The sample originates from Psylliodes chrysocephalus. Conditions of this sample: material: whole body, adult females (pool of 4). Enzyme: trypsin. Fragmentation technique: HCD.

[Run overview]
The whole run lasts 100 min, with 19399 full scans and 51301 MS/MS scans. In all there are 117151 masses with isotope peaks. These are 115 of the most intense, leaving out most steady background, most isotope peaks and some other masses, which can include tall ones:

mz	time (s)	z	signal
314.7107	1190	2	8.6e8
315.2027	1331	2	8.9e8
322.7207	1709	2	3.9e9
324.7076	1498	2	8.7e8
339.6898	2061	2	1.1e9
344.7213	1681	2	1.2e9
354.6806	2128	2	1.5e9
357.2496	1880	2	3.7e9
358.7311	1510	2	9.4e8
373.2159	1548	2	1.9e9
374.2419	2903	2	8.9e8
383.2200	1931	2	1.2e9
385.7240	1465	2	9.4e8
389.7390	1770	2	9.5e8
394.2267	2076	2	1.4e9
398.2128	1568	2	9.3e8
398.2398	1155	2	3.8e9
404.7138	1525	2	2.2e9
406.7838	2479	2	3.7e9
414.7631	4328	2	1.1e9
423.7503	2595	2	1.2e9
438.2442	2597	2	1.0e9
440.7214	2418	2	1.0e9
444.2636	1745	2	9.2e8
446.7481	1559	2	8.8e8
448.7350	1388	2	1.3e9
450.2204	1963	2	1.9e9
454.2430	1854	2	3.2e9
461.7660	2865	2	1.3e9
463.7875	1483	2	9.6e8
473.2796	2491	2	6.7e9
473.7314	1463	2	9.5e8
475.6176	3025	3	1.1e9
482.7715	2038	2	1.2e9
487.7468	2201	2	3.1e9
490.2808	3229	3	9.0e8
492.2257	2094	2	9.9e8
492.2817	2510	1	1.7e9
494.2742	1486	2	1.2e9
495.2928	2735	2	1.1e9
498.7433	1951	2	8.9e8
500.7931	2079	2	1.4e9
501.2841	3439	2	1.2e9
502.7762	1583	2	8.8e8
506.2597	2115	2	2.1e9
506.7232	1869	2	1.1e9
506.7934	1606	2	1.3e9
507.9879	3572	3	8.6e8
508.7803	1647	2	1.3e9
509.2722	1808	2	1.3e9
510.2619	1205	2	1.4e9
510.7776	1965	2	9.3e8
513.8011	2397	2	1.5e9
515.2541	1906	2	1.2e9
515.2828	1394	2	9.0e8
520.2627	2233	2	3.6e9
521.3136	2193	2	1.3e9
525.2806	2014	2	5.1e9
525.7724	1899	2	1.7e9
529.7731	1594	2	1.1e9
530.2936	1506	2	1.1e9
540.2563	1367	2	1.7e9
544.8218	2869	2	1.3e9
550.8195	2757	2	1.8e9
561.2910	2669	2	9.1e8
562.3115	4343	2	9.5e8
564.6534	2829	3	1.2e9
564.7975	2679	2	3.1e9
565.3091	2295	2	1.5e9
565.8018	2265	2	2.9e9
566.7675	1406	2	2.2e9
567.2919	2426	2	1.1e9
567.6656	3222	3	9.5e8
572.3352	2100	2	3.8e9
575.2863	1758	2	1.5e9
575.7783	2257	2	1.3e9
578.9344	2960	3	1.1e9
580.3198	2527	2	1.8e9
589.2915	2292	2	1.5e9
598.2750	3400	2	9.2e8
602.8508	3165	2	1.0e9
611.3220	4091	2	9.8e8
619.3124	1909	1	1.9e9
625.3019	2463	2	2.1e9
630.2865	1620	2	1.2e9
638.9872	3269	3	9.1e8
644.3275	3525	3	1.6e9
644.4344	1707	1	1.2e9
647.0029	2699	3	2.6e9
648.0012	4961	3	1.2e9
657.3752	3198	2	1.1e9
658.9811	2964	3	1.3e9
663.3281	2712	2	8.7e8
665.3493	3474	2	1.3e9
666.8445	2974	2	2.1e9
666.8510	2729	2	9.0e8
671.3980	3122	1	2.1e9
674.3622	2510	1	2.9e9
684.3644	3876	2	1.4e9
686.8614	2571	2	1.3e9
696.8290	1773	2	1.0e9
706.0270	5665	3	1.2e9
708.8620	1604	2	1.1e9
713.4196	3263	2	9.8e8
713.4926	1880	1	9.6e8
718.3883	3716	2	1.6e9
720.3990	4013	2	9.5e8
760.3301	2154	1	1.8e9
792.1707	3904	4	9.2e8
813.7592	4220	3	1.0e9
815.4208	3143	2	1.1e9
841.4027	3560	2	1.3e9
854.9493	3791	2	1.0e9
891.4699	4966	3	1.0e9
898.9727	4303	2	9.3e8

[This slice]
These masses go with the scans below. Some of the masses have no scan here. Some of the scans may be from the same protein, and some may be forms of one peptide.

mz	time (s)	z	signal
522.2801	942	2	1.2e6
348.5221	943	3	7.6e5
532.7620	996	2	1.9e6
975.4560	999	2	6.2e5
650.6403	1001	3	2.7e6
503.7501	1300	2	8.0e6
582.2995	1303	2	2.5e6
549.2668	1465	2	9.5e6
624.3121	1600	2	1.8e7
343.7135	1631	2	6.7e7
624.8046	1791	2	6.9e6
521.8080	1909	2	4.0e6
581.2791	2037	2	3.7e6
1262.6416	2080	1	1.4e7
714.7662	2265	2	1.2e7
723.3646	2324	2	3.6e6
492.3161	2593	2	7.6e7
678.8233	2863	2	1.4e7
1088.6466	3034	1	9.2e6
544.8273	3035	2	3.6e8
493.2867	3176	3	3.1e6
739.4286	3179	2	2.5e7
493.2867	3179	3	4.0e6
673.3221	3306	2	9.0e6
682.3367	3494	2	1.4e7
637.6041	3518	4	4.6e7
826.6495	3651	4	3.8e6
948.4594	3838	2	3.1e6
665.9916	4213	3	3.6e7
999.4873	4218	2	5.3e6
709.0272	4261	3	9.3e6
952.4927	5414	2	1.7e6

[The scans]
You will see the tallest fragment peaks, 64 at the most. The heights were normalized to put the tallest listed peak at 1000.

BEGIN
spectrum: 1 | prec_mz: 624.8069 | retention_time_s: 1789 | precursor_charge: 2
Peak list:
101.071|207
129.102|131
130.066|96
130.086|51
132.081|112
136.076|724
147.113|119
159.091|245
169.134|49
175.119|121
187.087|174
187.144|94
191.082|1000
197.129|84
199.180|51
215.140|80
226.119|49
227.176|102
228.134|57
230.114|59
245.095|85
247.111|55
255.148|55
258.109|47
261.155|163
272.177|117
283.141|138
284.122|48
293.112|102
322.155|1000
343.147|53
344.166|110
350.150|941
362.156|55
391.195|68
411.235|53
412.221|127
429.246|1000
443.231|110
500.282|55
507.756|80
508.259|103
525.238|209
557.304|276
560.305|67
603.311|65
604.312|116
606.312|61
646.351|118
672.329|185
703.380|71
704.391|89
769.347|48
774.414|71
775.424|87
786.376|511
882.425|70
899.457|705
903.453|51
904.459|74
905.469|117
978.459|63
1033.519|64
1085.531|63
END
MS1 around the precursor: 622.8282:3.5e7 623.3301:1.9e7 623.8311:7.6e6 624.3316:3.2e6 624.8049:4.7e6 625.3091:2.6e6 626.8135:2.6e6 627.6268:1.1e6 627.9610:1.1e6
Possible identities:
* YWLNN(+0.98)GAPANK | very strong
Ions assigned:
a2 322.155
y4 429.246
b2 350.150
imm(Y) 136.076
y9 899.457
y8 786.376
y6 557.304
imm(W) 159.091
y7 672.329
y2 261.155
internal PAN 283.141
y1-H2O 129.102
y4-NH3 412.221
y1 147.113
y9-NH3 882.425
y10 1085.531
internal LN 228.134
y5 500.282
y4-H2O 411.235
y1-NH3 130.086
internal GAP 226.119
y8-NH3 769.347

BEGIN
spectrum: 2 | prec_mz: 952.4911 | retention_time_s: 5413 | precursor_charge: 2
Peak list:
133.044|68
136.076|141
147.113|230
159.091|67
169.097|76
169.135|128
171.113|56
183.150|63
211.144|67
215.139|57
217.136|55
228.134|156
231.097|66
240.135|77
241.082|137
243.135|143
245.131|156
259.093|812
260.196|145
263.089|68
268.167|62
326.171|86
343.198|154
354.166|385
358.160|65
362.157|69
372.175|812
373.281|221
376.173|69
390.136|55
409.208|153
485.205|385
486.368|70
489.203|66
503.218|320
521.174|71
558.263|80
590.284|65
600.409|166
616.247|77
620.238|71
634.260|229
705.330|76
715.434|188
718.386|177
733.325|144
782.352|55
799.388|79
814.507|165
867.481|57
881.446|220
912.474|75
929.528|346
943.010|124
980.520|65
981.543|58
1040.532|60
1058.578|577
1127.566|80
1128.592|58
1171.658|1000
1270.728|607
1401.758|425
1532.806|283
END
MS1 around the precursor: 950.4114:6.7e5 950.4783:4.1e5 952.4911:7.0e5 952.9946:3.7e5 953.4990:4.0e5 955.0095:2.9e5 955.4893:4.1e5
Possible identities:
* EEIMMVLEDVDNILLK | very strong
Ions assigned:
y10 1171.658
b3 372.175
b2 259.093
y11 1270.728
y9 1058.578
y12 1401.758
b4-H2O 485.205
b3-H2O 354.166
y8 929.528
b4 503.218
y13 1532.806
y1 147.113
b5 634.260
y3 373.281
y6 715.434
y5 600.409
y7 814.507
internal IM 245.131
internal NI 228.134
y2 260.196
b6 733.325
internal EI 243.135
b2-H2O 241.082
b5-H2O 616.247
a6 705.330
y4 486.368
internal MMV 362.157
internal IMM 376.173
internal MM 263.089
a2 231.097
internal LED 358.160
internal EI-CO 215.139
internal IM-CO 217.136

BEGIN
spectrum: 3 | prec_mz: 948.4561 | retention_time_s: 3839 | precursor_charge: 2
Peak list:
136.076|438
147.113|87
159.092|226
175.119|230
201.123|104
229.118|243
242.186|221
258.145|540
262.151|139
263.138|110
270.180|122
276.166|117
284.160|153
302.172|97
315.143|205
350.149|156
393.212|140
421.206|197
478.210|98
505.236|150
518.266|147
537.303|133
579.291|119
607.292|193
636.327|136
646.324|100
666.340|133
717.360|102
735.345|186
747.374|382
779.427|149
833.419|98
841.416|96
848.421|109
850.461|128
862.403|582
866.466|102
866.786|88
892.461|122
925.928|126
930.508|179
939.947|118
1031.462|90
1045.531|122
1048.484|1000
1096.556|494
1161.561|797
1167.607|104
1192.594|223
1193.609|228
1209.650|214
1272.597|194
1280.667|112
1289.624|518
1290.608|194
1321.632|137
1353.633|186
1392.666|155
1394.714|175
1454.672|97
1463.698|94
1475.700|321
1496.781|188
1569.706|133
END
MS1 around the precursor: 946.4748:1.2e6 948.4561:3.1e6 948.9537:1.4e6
Possible identities:
* SGLYWQLWDTQNQTR | very strong
Ions assigned:
y8 1048.484
y9 1161.561
y7 862.403
b3 258.145
y10 1289.624
imm(Y) 136.076
y6 747.374
y11 1475.700
y1 175.119
imm(W) 159.092
internal WQ 315.143
b4 421.206
y10-NH3 1272.597
b5 607.292
b6 735.345
internal YW 350.149
y4 518.266
a4 393.212
a5 579.291
parent-NH3^2 939.947
y2 276.166
b7 848.421
y5 646.324
internal YWQ 478.210
y8-NH3 1031.462
Likely also present: LANGFNAIGFSQGGQFLR [z=2] - y8 892.461, y10 1096.556, y12 1280.667, y13 1394.714

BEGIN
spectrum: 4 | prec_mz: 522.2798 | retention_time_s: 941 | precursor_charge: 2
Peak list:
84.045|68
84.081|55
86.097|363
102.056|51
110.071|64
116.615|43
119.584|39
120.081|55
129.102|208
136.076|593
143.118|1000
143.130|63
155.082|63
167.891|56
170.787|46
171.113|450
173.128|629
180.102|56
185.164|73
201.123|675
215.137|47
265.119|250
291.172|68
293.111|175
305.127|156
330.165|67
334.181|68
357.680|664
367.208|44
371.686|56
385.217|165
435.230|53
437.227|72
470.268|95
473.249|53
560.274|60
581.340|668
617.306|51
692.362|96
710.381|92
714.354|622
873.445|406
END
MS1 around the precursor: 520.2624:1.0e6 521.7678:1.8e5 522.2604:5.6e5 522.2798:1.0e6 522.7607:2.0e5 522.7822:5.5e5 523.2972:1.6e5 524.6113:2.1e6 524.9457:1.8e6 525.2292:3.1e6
Possible identities:
* AVYEPVHTK | very strong
Ions assigned:
a2 143.118
y5 581.340
imm(Y) 136.076
b2 171.113
y7 873.445
internal YE-CO 265.119
y1-H2O 129.102
internal YE 293.111
y3 385.217
y6 710.381
y7^2 437.227
imm(E-H2O) 84.045
y5^2 291.172
b3 334.181
imm(H) 110.071
b5 560.274
imm(K-NH3) 84.081
imm(E) 102.056
y3-H2O 367.208

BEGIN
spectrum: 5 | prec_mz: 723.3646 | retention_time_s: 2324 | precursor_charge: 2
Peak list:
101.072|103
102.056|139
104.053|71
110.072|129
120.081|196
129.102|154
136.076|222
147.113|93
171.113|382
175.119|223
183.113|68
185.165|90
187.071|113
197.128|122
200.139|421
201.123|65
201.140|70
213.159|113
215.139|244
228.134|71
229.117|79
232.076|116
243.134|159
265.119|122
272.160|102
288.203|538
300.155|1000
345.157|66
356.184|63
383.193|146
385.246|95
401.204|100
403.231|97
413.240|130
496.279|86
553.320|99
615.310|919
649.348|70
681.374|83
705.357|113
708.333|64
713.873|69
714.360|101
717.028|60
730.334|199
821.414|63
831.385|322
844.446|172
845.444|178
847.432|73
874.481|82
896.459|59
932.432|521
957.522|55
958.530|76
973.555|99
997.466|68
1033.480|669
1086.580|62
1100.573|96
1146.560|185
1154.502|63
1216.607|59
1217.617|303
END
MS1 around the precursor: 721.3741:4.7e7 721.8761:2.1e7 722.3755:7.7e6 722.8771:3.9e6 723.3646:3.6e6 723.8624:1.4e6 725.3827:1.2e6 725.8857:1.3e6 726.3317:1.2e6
Possible identities:
* LGELTTTDPDDLR | strong
Ions assigned:
b3 300.155
y5 615.310
y9 1033.480
y2 288.203
y8 932.432
b2 171.113
y7 831.385
internal LT 215.139
y1 175.119
y6 730.334
y10 1146.560
internal EL 243.134
imm(E) 102.056
b4 413.240
internal LT-H2O 197.128
internal GE 187.071
a3 272.160
parent-H2O^2 714.360
internal GELT 401.204
y3 403.231
a4 385.246
b5-H2O 496.279
internal DL 229.117
internal DL-CO 201.123

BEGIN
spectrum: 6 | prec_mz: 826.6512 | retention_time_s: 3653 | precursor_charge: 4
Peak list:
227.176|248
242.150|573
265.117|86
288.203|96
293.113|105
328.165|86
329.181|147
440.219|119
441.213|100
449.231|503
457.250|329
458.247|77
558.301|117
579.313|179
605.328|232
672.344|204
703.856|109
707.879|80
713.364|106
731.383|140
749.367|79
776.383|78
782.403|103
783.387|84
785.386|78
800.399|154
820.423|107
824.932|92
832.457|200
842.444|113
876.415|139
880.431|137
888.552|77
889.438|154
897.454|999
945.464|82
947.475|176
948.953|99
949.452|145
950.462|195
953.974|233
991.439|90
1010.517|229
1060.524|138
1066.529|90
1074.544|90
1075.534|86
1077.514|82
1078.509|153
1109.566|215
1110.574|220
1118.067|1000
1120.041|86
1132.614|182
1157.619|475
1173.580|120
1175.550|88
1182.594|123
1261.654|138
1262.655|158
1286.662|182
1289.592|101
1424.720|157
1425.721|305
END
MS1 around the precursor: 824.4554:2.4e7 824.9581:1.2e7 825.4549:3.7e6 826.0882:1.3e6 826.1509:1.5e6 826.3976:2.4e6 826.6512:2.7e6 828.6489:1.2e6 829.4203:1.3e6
Possible identities:
* LTMPNIQLEHAGTYLC(+57.02)VANDYPQNTPNAR at M+2 | strong
Ions assigned:
y8 897.454
y8^2 449.231
y4 457.250
y6 672.344
y7 800.399
y9 1060.524
y8-NH3 880.431
y4-NH3 440.219
y5 558.301
b13^2 703.856
y7-H2O 782.403
y11 1289.592
internal PQNT 441.213
y10 1175.550
b3-H2O 328.165
y7-NH3 783.387
b14-H2O^2 776.383
b14^2 785.386

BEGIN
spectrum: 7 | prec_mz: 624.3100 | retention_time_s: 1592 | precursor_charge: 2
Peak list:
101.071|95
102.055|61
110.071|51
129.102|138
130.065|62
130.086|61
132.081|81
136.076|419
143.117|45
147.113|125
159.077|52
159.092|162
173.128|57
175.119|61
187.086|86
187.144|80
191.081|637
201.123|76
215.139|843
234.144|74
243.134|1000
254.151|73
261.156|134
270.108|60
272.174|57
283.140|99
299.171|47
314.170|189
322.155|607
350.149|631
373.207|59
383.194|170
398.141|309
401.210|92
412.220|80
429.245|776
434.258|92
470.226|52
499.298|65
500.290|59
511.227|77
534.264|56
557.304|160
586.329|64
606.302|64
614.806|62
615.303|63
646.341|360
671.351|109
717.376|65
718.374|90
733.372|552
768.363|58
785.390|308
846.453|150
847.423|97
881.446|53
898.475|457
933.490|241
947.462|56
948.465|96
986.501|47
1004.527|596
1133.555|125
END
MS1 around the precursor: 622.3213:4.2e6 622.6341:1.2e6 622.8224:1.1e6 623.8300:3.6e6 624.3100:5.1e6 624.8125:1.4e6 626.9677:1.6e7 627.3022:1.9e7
Compared with scan 1, this peptide measures about 0.99 Da lighter. Recurring here: scan 1's b2, y1, y2, y4 and y6. Moved by the same mass: scan 1's y7 to 671.351, y8 to 785.390, y9 to 898.475.
Possible identities:
* YWLNNGAPANK | very strong
Ions assigned:
y4 429.245
b2 350.149
a2 322.155
y9 898.475
imm(Y) 136.076
y8 785.390
imm(W) 159.092
y6 557.304
y1-H2O 129.102
y2 261.156
y1 147.113
y7 671.351
internal PAN 283.140
y4-NH3 412.220
parent-H2O^2 615.303
y1-NH3 130.086
y8-NH3 768.363
y10-NH3^2 534.264
y9-NH3 881.446
Likely also present: IEASISPDTVSK [z=2] - y2 234.144, b2 243.134, b3 314.170, y4 434.258, y6 646.341, y7 733.372, y8 846.453, y9 933.490, y10 1004.527

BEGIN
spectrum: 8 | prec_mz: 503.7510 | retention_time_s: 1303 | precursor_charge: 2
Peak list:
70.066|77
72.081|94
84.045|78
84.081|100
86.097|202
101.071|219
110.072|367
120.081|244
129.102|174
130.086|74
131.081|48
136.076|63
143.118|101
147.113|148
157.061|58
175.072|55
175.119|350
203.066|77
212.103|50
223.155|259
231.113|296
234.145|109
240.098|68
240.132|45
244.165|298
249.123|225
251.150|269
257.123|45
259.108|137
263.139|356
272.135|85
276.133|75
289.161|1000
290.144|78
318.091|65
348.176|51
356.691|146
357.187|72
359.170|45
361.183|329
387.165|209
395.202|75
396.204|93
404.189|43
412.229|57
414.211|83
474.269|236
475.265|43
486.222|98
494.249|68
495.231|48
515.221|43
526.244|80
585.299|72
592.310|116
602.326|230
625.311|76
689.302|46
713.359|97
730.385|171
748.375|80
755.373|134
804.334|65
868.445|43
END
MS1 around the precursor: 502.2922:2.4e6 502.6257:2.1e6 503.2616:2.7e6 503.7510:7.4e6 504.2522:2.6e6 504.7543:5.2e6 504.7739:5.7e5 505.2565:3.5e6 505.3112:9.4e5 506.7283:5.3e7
Possible identities:
* EFQQLADR | very strong
Ions assigned:
y1 175.119
y3 361.183
imm(F) 120.081
y4 474.269
y5 602.326
a2 249.123
imm(Q) 101.071
b3-H2O 387.165
imm(L/I) 86.097
y6 730.385
y6-H2O^2 356.691
b2-H2O 259.108
y6-NH3 713.359
y2-H2O 272.135
y2 290.144
imm(E-H2O) 84.045
y5-NH3 585.299
b4-H2O 515.221

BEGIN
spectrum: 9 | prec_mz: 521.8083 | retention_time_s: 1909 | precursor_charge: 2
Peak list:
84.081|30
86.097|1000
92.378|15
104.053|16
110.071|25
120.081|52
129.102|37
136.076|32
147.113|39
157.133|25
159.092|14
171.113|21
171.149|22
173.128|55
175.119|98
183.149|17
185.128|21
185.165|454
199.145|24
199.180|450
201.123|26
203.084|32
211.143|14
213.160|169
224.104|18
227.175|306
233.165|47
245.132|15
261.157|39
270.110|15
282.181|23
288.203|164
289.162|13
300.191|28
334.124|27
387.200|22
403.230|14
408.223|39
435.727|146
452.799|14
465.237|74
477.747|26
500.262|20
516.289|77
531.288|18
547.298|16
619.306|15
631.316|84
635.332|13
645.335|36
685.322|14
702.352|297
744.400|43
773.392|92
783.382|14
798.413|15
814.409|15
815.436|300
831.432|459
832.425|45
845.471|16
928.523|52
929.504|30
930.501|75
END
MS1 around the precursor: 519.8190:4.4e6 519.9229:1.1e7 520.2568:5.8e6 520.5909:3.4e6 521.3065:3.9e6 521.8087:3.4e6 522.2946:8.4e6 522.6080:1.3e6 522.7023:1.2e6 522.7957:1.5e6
Possible identities:
* ILIGNQDIR at M+1 | very strong
Ions assigned:
imm(L/I) 86.097
a2 199.180
b2 227.175
y7 815.436
y6 702.352
y2 288.203
y1 175.119
y8 928.523
y7^2 408.223
y5 645.335
internal IG 171.113
y4 531.288
y7-NH3 798.413
y6-NH3 685.322
y3 403.230

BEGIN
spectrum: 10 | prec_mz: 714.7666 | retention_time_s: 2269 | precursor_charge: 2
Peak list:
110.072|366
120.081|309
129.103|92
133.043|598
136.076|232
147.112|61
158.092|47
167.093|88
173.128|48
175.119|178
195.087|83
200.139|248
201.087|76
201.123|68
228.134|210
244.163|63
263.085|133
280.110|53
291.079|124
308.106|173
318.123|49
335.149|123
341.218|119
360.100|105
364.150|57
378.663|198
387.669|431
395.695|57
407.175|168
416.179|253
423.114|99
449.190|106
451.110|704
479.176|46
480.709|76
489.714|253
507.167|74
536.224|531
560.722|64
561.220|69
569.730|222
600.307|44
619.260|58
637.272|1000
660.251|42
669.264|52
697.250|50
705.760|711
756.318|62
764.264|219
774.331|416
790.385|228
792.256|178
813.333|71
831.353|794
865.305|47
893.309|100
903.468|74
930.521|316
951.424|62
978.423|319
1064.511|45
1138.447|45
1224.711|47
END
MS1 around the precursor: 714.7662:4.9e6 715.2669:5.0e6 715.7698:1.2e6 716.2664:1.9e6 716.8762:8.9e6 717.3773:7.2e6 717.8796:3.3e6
Possible identities:
* C(+39.99)FC(+57.02)FGHTSNC(+57.02)R | moderate
Ions assigned:
y5 637.272
y7 831.353
parent-H2O^2 705.760
b3 451.110
imm(C(cam)) 133.043
y4 536.224
y6^2 387.669
y6 774.331
imm(H) 110.072
y8 978.423
imm(F) 120.081
y8^2 489.714
y7^2 416.179
y9^2 569.730
a6 764.264
y6-H2O^2 378.663
b6 792.256
y1 175.119
internal FC(+57.02) 308.106
y7-H2O^2 407.175
a2 263.085
b2 291.079
y2 335.149
y3 449.190
b7 893.309
a3 423.114
internal GH-CO 167.093
internal GH 195.087
y8-H2O^2 480.709
y9-NH3^2 561.220
y9-H2O^2 560.722
y6-H2O 756.318
y5-H2O 619.260
internal FC(+57.02)-CO 280.110
y2-NH3 318.123
y1-NH3 158.092
y9 1138.447

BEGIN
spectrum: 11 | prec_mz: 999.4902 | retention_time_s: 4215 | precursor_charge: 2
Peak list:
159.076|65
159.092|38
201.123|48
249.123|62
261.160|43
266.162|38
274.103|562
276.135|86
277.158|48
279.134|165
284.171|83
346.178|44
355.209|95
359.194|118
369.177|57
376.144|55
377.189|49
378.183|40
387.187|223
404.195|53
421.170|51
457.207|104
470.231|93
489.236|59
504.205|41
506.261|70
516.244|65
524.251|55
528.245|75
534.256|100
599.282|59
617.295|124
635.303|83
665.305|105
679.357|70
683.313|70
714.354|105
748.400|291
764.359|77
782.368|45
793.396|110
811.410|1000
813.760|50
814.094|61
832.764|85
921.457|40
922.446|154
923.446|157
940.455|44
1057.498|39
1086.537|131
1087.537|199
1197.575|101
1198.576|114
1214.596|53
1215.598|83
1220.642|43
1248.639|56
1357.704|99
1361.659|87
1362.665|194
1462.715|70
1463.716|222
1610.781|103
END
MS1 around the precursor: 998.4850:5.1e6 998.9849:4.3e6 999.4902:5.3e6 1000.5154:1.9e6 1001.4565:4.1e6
Possible identities:
* SADLFTFQFQPPFDAHK at M+2 | very strong
Ions assigned:
y7 811.410
b3 274.103
b4 387.187
y12 iso1 1463.716
y9 iso1 1087.537
y11 iso1 1362.665
y8-NH3 iso1 923.446
y8-NH3 922.446
y9 1086.537
a4 359.194
y10-NH3 iso1 1198.576
y7-H2O 793.396
y6 714.354
internal PPFDAH 665.305
internal PPFD 457.207
y10-NH3 1197.575
b5 534.256
y3 355.209
y4 470.231
y11 1361.659
internal FQ 276.135
y10 iso1 1215.598
b6 635.303
y2 284.171
b7-H2O 764.359
internal PPFDA 528.245
a5 506.261
y12 1462.715
b5-H2O 516.244
b2 159.076
internal FT 249.123
b4-H2O 369.177
internal FTFQ 524.251
y10 1214.596
internal QFQ 404.195
b7 782.368
internal LF 261.160
y8-H2O 921.457
b9 1057.498
y2-H2O 266.162

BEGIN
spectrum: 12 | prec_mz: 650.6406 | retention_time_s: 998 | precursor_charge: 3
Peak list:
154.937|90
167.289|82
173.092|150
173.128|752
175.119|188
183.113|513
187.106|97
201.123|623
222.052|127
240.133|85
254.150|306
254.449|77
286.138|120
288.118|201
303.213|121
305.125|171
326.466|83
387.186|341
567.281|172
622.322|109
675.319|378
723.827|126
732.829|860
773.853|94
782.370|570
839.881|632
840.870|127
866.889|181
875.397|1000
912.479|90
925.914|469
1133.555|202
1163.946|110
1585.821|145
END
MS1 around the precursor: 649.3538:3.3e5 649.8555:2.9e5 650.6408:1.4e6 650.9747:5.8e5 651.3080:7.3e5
Possible identities:
* VTADVDSEGNSNSEEIKR | very strong
Ions assigned:
y16^2 875.397
y13^2 732.829
a2 173.128
y15^2 839.881
b2 201.123
y14^2 782.370
b2-H2O 183.113
y17^2 925.914
y12^2 675.319
b4 387.186
b3-H2O 254.150
y10 1133.555
internal TAD 288.118
y1 175.119
y16-NH3^2 866.889
y10^2 567.281
internal TA 173.092
y13-H2O^2 723.827
y2 303.213
internal ADV 286.138
y14-NH3^2 773.853

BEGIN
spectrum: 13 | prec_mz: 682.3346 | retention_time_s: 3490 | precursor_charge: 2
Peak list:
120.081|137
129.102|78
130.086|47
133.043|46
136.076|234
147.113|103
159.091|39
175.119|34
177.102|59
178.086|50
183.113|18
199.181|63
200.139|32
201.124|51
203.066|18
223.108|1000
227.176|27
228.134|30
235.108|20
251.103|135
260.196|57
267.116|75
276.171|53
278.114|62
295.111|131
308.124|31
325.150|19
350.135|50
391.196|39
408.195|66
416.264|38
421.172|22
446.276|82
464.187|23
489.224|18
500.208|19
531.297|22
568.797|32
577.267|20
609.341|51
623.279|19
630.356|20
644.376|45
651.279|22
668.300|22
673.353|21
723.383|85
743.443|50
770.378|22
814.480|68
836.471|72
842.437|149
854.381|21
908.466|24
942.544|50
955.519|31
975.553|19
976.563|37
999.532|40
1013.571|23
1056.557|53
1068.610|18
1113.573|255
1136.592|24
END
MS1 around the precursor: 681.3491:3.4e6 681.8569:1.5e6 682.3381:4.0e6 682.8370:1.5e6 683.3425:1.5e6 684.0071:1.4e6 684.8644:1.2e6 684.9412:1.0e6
Possible identities:
* SYGGYLNYWIK | strong
Ions assigned:
a2 223.108
y9 1113.573
imm(Y) 136.076
b2 251.103
y1 147.113
y5 723.383
y3 446.276
y1-H2O 129.102
y6 836.471
internal NY 278.114
y2 260.196
y8 1056.557
y4 609.341
y1-NH3 130.086
y7 999.532
imm(W) 159.091
internal YLN 391.196
internal LN-CO 200.139
b3 308.124
internal LN 228.134
b6-H2O 623.279

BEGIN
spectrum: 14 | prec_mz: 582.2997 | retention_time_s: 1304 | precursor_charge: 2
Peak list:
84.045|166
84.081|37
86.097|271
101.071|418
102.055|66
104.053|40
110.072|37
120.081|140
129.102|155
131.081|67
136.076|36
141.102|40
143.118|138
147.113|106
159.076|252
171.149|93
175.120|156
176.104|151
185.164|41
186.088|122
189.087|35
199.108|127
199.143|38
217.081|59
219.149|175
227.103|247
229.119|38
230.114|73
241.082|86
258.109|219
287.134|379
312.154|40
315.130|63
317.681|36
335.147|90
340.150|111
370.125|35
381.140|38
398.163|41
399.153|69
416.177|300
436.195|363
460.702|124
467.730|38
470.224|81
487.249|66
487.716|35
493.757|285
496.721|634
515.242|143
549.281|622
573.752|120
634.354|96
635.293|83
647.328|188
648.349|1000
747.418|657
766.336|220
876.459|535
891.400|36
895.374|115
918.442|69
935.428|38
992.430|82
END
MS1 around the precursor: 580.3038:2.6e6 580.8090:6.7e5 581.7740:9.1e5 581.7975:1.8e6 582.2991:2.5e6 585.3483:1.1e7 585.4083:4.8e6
Possible identities:
* TGQEVVLTC(+57.02)R at M+1 | very strong
Ions assigned:
y5 648.349
y6 747.418
y4 549.281
y7 876.459
imm(Q) 101.071
b3 287.134
y3 436.195
b4 416.177
y8-H2O^2 493.757
imm(L/I) 86.097
b2 159.076
internal QE 258.109
imm(E-H2O) 84.045
y1 175.120
b5 515.242
internal GQ 186.088
internal VV-CO 171.149
y2 335.147
internal QE-CO 230.114
b4-NH3 399.153
a2 131.081
imm(E) 102.055
a5 487.249
internal GQE 315.130
b4-H2O 398.163
internal VV 199.143
internal EV 229.119

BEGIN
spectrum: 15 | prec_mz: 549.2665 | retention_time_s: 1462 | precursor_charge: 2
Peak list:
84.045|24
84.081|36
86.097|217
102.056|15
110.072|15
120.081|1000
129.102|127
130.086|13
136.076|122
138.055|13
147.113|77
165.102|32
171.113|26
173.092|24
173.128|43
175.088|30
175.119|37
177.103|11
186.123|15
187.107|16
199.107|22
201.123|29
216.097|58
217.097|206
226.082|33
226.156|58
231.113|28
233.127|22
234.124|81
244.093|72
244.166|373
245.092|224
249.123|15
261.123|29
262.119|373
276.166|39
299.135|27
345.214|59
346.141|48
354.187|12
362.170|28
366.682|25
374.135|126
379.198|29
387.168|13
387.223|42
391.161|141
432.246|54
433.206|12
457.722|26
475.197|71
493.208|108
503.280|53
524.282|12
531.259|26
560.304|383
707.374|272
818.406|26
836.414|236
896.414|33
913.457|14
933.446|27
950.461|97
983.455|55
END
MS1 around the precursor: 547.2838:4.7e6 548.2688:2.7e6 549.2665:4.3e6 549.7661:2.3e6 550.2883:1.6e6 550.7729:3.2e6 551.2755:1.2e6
Possible identities:
* FNEFGASTPK | very strong
Ions assigned:
imm(F) 120.081
y6 560.304
b2 262.119
y2 244.166
y7 707.374
y8 836.414
b2-NH3 245.092
b3 391.161
y1-H2O 129.102
b3-NH3 374.135
y9 950.461
a2 234.124
y1 147.113
internal NE 244.093
y3 345.214
internal GAS 216.097
y2-H2O 226.156
y4 432.246
y5 503.280
imm(K-NH3) 84.081
internal NE-H2O 226.082
internal TP-CO 171.113
y8-H2O 818.406
imm(E-H2O) 84.045
internal TP 199.107
imm(E) 102.056
y1-NH3 130.086
y7^2 354.187

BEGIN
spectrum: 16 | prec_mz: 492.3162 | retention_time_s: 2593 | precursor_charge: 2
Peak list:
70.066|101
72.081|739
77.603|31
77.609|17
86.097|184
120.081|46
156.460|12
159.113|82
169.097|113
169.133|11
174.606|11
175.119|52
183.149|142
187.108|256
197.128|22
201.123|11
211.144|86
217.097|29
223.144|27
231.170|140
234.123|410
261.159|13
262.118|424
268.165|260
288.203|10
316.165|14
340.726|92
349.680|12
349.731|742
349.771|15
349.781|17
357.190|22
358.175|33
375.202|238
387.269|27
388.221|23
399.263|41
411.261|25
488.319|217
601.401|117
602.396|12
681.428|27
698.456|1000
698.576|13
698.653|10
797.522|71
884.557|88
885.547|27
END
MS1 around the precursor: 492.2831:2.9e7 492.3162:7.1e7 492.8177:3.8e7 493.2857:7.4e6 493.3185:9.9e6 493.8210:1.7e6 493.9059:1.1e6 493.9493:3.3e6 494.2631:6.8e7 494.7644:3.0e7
Possible identities:
* VSVPLTVIR | very strong
Ions assigned:
y6 698.456
y6^2 349.731
imm(V) 72.081
b3-H2O 268.165
b2 187.108
y4 488.319
imm(L/I) 86.097
internal PL-CO 183.149
y5 601.401
b2-H2O 169.097
imm(P) 70.066
y6-H2O^2 340.726
y8 884.557
internal PL 211.144
a2 159.113
y7 797.522
y1 175.119
y7^2 399.263
y6-NH3 681.428
y3 387.269
internal VPLT 411.261
internal VP 197.128
internal TV 201.123
internal VP-CO 169.133
y2 288.203

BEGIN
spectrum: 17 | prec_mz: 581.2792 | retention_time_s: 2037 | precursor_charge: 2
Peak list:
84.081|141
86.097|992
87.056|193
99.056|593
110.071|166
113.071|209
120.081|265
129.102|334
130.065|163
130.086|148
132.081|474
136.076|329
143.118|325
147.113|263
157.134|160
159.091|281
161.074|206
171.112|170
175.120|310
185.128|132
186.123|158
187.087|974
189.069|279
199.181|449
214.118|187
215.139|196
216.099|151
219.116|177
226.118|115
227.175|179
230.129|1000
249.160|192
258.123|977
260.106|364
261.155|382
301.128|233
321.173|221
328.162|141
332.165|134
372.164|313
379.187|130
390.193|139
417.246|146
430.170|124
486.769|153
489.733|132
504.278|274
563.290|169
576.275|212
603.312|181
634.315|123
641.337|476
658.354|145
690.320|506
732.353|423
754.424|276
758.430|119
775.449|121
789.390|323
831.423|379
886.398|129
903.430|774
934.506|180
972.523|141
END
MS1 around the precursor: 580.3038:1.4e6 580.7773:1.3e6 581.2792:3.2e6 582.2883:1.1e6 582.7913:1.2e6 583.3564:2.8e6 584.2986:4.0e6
Possible identities:
* AWNVNWENK at M+1 | very strong
Ions assigned:
a2 230.129
b2 258.123
y7 903.430
y5 690.320
y2 261.155
y1-H2O 129.102
y6 789.390
b3 372.164
imm(W) 159.091
y1 147.113
y4 576.275
imm(N) 87.056
y1-NH3 130.086
internal NVN 328.162
imm(K-NH3) 84.081
y3 390.193
y7-NH3 886.398
internal NWE 430.170

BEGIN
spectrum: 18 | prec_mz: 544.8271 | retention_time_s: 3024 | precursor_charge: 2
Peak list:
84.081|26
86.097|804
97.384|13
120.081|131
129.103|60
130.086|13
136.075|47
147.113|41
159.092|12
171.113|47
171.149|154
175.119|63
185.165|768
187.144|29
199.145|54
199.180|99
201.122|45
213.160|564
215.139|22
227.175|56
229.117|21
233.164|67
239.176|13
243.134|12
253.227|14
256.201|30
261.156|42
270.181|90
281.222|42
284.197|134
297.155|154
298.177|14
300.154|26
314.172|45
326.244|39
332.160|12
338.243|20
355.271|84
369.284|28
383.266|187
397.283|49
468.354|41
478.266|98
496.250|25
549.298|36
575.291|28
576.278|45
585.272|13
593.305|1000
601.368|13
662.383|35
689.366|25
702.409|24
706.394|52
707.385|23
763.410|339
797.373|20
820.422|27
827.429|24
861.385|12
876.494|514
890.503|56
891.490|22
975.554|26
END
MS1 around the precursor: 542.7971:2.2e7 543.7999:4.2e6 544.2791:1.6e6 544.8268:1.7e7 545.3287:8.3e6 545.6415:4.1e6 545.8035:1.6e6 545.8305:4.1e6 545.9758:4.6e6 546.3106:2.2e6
Possible identities:
* LVLGIPTYGR | very strong
Ions assigned:
y5 593.305
imm(L/I) 86.097
a2 185.165
b2 213.160
y8 876.494
y7 763.410
b4 383.266
y5^2 297.155
internal LGI 284.197
internal VLG 270.181
a4 355.271
y1 175.119
y6 706.394
internal LG 171.113
imm(Y) 136.075
y5-NH3 576.278
b3 326.244
y5-H2O 575.291
y9 975.554
y4 496.250
y6-NH3 689.366

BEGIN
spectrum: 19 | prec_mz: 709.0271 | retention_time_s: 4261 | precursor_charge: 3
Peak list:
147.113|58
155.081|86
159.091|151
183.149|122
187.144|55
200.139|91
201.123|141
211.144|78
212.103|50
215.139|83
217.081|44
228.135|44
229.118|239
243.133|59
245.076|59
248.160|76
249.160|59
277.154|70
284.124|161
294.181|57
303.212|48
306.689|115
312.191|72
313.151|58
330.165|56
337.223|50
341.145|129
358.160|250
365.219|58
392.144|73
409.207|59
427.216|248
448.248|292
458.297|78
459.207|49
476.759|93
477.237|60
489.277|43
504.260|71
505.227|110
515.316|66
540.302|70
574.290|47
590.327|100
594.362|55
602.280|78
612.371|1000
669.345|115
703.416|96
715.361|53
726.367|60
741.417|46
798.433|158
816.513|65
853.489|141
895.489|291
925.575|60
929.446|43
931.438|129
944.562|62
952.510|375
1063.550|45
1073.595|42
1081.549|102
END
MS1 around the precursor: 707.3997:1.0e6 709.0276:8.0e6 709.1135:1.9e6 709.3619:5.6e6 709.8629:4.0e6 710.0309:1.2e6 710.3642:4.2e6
Possible identities:
* IDEFPITDLEGPGEPGPLTK | very strong
Ions assigned:
y6 612.371
y10 952.510
y9^2 448.248
y9 895.489
b3 358.160
internal PITD 427.216
b2 229.118
internal EGP 284.124
y8 798.433
a2 201.123
internal EGPG 341.145
b8 931.438
internal PI-CO 183.149
internal PITDLE 669.345
y6^2 306.689
b4 505.227
y11 1081.549
y10^2 476.759
internal GP 155.081
internal IT 215.139
b5 602.280
internal PI 211.144
y4 458.297
y2 248.160
internal DEF 392.144
internal PIT 312.191
internal PITDL 540.302
y5 515.316
a4 477.237
y5-H2O^2 249.160
internal DE 245.076
internal LE 243.133
y1 147.113
internal PGPL 365.219
internal PIT-H2O 294.181
a3 330.165
y6-H2O 594.362
internal IT-CO 187.144
b6 715.361
internal GPG 212.103
internal TDLE 459.207
a5 574.290
y7 741.417
y11-H2O 1063.550
internal TD 217.081

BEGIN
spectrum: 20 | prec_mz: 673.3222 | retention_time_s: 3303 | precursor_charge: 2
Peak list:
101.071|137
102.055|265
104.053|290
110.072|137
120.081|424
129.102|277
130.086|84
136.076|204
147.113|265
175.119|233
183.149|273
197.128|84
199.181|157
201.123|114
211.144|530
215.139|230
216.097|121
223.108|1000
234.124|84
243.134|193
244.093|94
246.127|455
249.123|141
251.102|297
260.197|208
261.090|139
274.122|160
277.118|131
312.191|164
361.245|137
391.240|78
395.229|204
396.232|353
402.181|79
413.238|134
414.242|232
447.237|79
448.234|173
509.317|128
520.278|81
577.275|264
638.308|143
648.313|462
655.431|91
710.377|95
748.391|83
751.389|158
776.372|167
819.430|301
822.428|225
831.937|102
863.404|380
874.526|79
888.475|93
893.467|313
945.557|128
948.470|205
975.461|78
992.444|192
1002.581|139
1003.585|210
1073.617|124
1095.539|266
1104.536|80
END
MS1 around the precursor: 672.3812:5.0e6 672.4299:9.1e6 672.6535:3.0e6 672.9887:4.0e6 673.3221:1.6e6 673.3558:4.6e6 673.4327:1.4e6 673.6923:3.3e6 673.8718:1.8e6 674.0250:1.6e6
Possible identities:
* SYFEAEVEMLK | very strong
Ions assigned:
a2 223.108
imm(F) 120.081
y7 819.430
b2 251.102
imm(M) 104.053
y1-H2O 129.102
y9 1095.539
imm(E) 102.055
y1 147.113
y2 260.197
y8 948.470
imm(Y) 136.076
y1-NH3 130.086
y6 748.391
y4 520.278
y3 391.240

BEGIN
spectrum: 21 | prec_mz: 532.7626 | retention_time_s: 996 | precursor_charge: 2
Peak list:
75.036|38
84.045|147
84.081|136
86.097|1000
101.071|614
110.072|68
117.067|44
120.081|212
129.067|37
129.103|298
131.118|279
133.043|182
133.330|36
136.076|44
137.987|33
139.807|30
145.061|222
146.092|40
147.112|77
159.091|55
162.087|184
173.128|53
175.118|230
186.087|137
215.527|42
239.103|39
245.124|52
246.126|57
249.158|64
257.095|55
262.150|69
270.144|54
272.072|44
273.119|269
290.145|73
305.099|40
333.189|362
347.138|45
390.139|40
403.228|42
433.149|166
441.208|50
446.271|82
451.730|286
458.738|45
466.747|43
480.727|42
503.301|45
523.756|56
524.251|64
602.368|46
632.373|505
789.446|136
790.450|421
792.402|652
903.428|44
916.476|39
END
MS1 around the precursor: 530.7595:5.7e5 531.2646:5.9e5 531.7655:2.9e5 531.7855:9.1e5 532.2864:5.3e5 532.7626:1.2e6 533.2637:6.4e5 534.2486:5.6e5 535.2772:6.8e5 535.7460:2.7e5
Possible identities:
* SGQC(+57.02)VSIASR | very strong
Ions assigned:
imm(L/I) 86.097
y7 792.402
imm(Q) 101.071
y6 632.373
y3 333.189
y8-H2O^2 451.730
b3 273.119
y1 175.118
b2 145.061
imm(C(cam)) 133.043
b4 433.149
imm(Q-NH3) 84.045
internal GQ 186.087
y4 446.271
y2 262.150
parent-NH3^2 524.251
parent-H2O^2 523.756
a3 245.124
internal C(+57.02)VS 347.138
y8-NH3 903.428
a2 117.067
y9-NH3^2 480.727

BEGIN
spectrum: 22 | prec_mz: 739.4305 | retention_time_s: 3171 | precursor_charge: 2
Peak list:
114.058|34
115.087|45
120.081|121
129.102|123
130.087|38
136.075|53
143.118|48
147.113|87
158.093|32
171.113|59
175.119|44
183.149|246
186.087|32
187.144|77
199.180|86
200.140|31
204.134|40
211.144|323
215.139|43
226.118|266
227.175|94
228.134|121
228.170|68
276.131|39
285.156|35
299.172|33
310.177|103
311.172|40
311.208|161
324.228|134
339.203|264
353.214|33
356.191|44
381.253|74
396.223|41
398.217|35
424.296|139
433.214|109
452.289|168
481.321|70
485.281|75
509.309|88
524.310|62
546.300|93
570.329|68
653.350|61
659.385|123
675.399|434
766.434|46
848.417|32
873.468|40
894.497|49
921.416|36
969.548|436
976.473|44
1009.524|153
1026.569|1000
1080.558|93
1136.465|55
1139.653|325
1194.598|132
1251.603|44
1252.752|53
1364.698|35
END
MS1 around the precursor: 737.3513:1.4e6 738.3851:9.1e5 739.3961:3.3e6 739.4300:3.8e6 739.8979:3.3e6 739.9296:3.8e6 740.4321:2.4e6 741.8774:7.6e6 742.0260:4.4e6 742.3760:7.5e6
Possible identities:
* GAPLLGPNVIISGNR | very strong
Ions assigned:
y10 1026.569
y9 969.548
y13^2 675.399
y11 1139.653
internal PL 211.144
b3 226.118
b4 339.203
internal PL-CO 183.149
b5 452.289
a4 311.208
internal PLL 324.228
y6 659.385
y4 433.214
internal LL 227.175
y5 546.300
b6 509.309
internal LL-CO 199.180
y9^2 485.281
internal PLLG 381.253
y11^2 570.329
y1 175.119
internal PNV 311.172
y1-NH3 158.093
Likely also present: LGINADQIETIYK [z=2] - y1 147.113, b2 171.113, y2 310.177, y4 524.310, y5 653.350, y6 766.434, y7 894.497, y8 1009.524, y9 1080.558, y10 1194.598, y12 1364.698

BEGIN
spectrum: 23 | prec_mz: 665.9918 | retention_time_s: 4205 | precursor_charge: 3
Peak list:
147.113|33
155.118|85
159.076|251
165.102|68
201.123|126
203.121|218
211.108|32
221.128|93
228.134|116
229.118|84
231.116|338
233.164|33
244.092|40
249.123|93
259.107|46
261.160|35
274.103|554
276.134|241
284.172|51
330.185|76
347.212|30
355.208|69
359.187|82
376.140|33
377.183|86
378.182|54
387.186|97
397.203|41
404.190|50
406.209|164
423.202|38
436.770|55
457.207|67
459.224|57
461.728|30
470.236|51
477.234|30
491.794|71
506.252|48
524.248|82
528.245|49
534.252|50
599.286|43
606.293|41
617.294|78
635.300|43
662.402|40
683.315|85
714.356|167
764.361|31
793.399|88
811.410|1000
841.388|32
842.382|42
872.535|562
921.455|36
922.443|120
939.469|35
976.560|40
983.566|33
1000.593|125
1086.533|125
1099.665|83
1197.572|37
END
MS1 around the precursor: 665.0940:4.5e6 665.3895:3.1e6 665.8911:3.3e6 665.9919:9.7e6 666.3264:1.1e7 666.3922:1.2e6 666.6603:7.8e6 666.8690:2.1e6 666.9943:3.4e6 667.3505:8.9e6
Possible identities:
* SADLFTFQFQPPFDAHK | very strong
Ions assigned:
y7 811.410
b3 274.103
b2 159.076
internal FQ 276.134
y6 714.356
y7^2 406.209
internal DL-CO 201.123
y9 1086.533
y8-NH3 922.443
b4 387.186
internal FT-CO 221.128
internal FT 249.123
y7-H2O 793.399
internal TFQ 377.183
internal DL 229.118
internal FTFQ 524.248
y3 355.208
internal PPFD 457.207
y2 284.172
y4 470.236
b5 534.252
internal QFQ 404.190
internal PPFDA 528.245
b6 635.300
y7-H2O^2 397.203
internal FQF 423.202
y10-NH3 1197.572
y8-H2O 921.455
y8 939.469
internal LF 261.160
y1 147.113
internal LF-CO 233.164
b7-H2O 764.361
y8-NH3^2 461.728
internal DLFT 477.234

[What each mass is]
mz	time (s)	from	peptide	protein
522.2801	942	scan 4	AVYEPVHTK	Basement membrane-specific heparan sulfate proteoglycan core protein (A0A9P0D2X8)
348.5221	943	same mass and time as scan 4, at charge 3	AVYEPVHTK	Basement membrane-specific heparan sulfate proteoglycan core protein (A0A9P0D2X8)
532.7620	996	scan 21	SGQC(+57.02)VSIASR	Basement membrane-specific heparan sulfate proteoglycan core protein (A0A9P0D2X8)
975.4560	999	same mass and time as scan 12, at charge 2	VTADVDSEGNSNSEEIKR	Basement membrane-specific heparan sulfate proteoglycan core protein (A0A9P0D2X8)
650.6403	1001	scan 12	VTADVDSEGNSNSEEIKR	Basement membrane-specific heparan sulfate proteoglycan core protein (A0A9P0D2X8)
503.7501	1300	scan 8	EFQQLADR	Basement membrane-specific heparan sulfate proteoglycan core protein (A0A9P0D2X8)
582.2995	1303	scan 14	TGQEVVLTC(+57.02)R at M+1	Basement membrane-specific heparan sulfate proteoglycan core protein (A0A9P0D2X8)
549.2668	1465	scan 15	FNEFGASTPK	Basement membrane-specific heparan sulfate proteoglycan core protein (A0A9P0D2X8)
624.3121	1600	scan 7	YWLNNGAPANK	GH18 domain-containing protein (A0A9P0D8C6)
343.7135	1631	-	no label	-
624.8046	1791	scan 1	YWLNN(+0.98)GAPANK	GH18 domain-containing protein (A0A9P0D8C6)
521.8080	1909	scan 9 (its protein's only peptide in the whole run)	ILIGNQDIR at M+1	Iron-sulfur clusters transporter ABCB7, mitochondrial (A0A9P0GD16) (rests on one peptide)
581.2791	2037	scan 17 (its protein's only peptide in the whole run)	AWNVNWENK at M+1	FERM domain-containing protein (A0A9P0GGX1) (rests on one peptide)
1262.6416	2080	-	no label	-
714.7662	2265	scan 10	C(+39.99)FC(+57.02)FGHTSNC(+57.02)R (uncertain)	Basement membrane-specific heparan sulfate proteoglycan core protein (A0A9P0D2X8), if the peptide is right
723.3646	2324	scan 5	LGELTTTDPDDLR	Basement membrane-specific heparan sulfate proteoglycan core protein (A0A9P0D2X8)
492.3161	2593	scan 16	VSVPLTVIR	Basement membrane-specific heparan sulfate proteoglycan core protein (A0A9P0D2X8)
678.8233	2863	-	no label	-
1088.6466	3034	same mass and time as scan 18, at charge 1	LVLGIPTYGR	GH18 domain-containing protein (A0A9P0D8C6)
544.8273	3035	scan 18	LVLGIPTYGR	GH18 domain-containing protein (A0A9P0D8C6)
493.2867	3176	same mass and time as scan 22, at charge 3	GAPLLGPNVIISGNR	Basement membrane-specific heparan sulfate proteoglycan core protein (A0A9P0D2X8)
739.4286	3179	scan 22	GAPLLGPNVIISGNR	Basement membrane-specific heparan sulfate proteoglycan core protein (A0A9P0D2X8)
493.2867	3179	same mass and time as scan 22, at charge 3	GAPLLGPNVIISGNR	Basement membrane-specific heparan sulfate proteoglycan core protein (A0A9P0D2X8)
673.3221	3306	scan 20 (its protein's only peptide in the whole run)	SYFEAEVEMLK	NADH dehydrogenase [ubiquinone] flavoprotein 3, mitochondrial (A0A9P0D7W5) (rests on one peptide)
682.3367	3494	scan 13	SYGGYLNYWIK	Basement membrane-specific heparan sulfate proteoglycan core protein (A0A9P0D2X8)
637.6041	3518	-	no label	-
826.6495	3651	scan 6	LTMPNIQLEHAGTYLC(+57.02)VANDYPQNTPNAR at M+2	Basement membrane-specific heparan sulfate proteoglycan core protein (A0A9P0D2X8)
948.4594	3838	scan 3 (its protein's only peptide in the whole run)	SGLYWQLWDTQNQTR	Iron-sulfur clusters transporter ABCB7, mitochondrial (A0A9P0GD16) (rests on one peptide)
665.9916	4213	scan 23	SADLFTFQFQPPFDAHK	Basement membrane-specific heparan sulfate proteoglycan core protein (A0A9P0D2X8)
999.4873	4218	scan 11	SADLFTFQFQPPFDAHK at M+2	Basement membrane-specific heparan sulfate proteoglycan core protein (A0A9P0D2X8)
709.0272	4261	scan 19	IDEFPITDLEGPGEPGPLTK	GH18 domain-containing protein (A0A9P0D8C6)
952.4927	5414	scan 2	EEIMMVLEDVDNILLK	Basement membrane-specific heparan sulfate proteoglycan core protein (A0A9P0D2X8)

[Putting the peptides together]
- Scans 1, 7, 18 and 19: 3 peptides of GH18 domain-containing protein (PSYICH_LOCUS14919, A0A9P0D8C6). These scans cover residues 279-299 and 309-328 of its 432 residues.
- Scans 2, 4, 5, 6, 8, 11, 12, 13, 14, 15, 16, 21, 22 and 23: 13 peptides of Basement membrane-specific heparan sulfate proteoglycan core protein (PSYICH_LOCUS13547, A0A9P0D2X8). These scans cover residues 303-310, 346-372, 375-397, 407-416, 1119-1128, 1158-1195, 1453-1469, 1536-1546, 1551-1565 and 1608-1623 of its 4245 residues. Scan 10 may belong here too.
- Scans 3 and 9: 2 peptides of Iron-sulfur clusters transporter ABCB7, mitochondrial (PSYICH_LOCUS5968, A0A9P0GD16). These scans cover residues 519-527 and 688-702 of its 719 residues.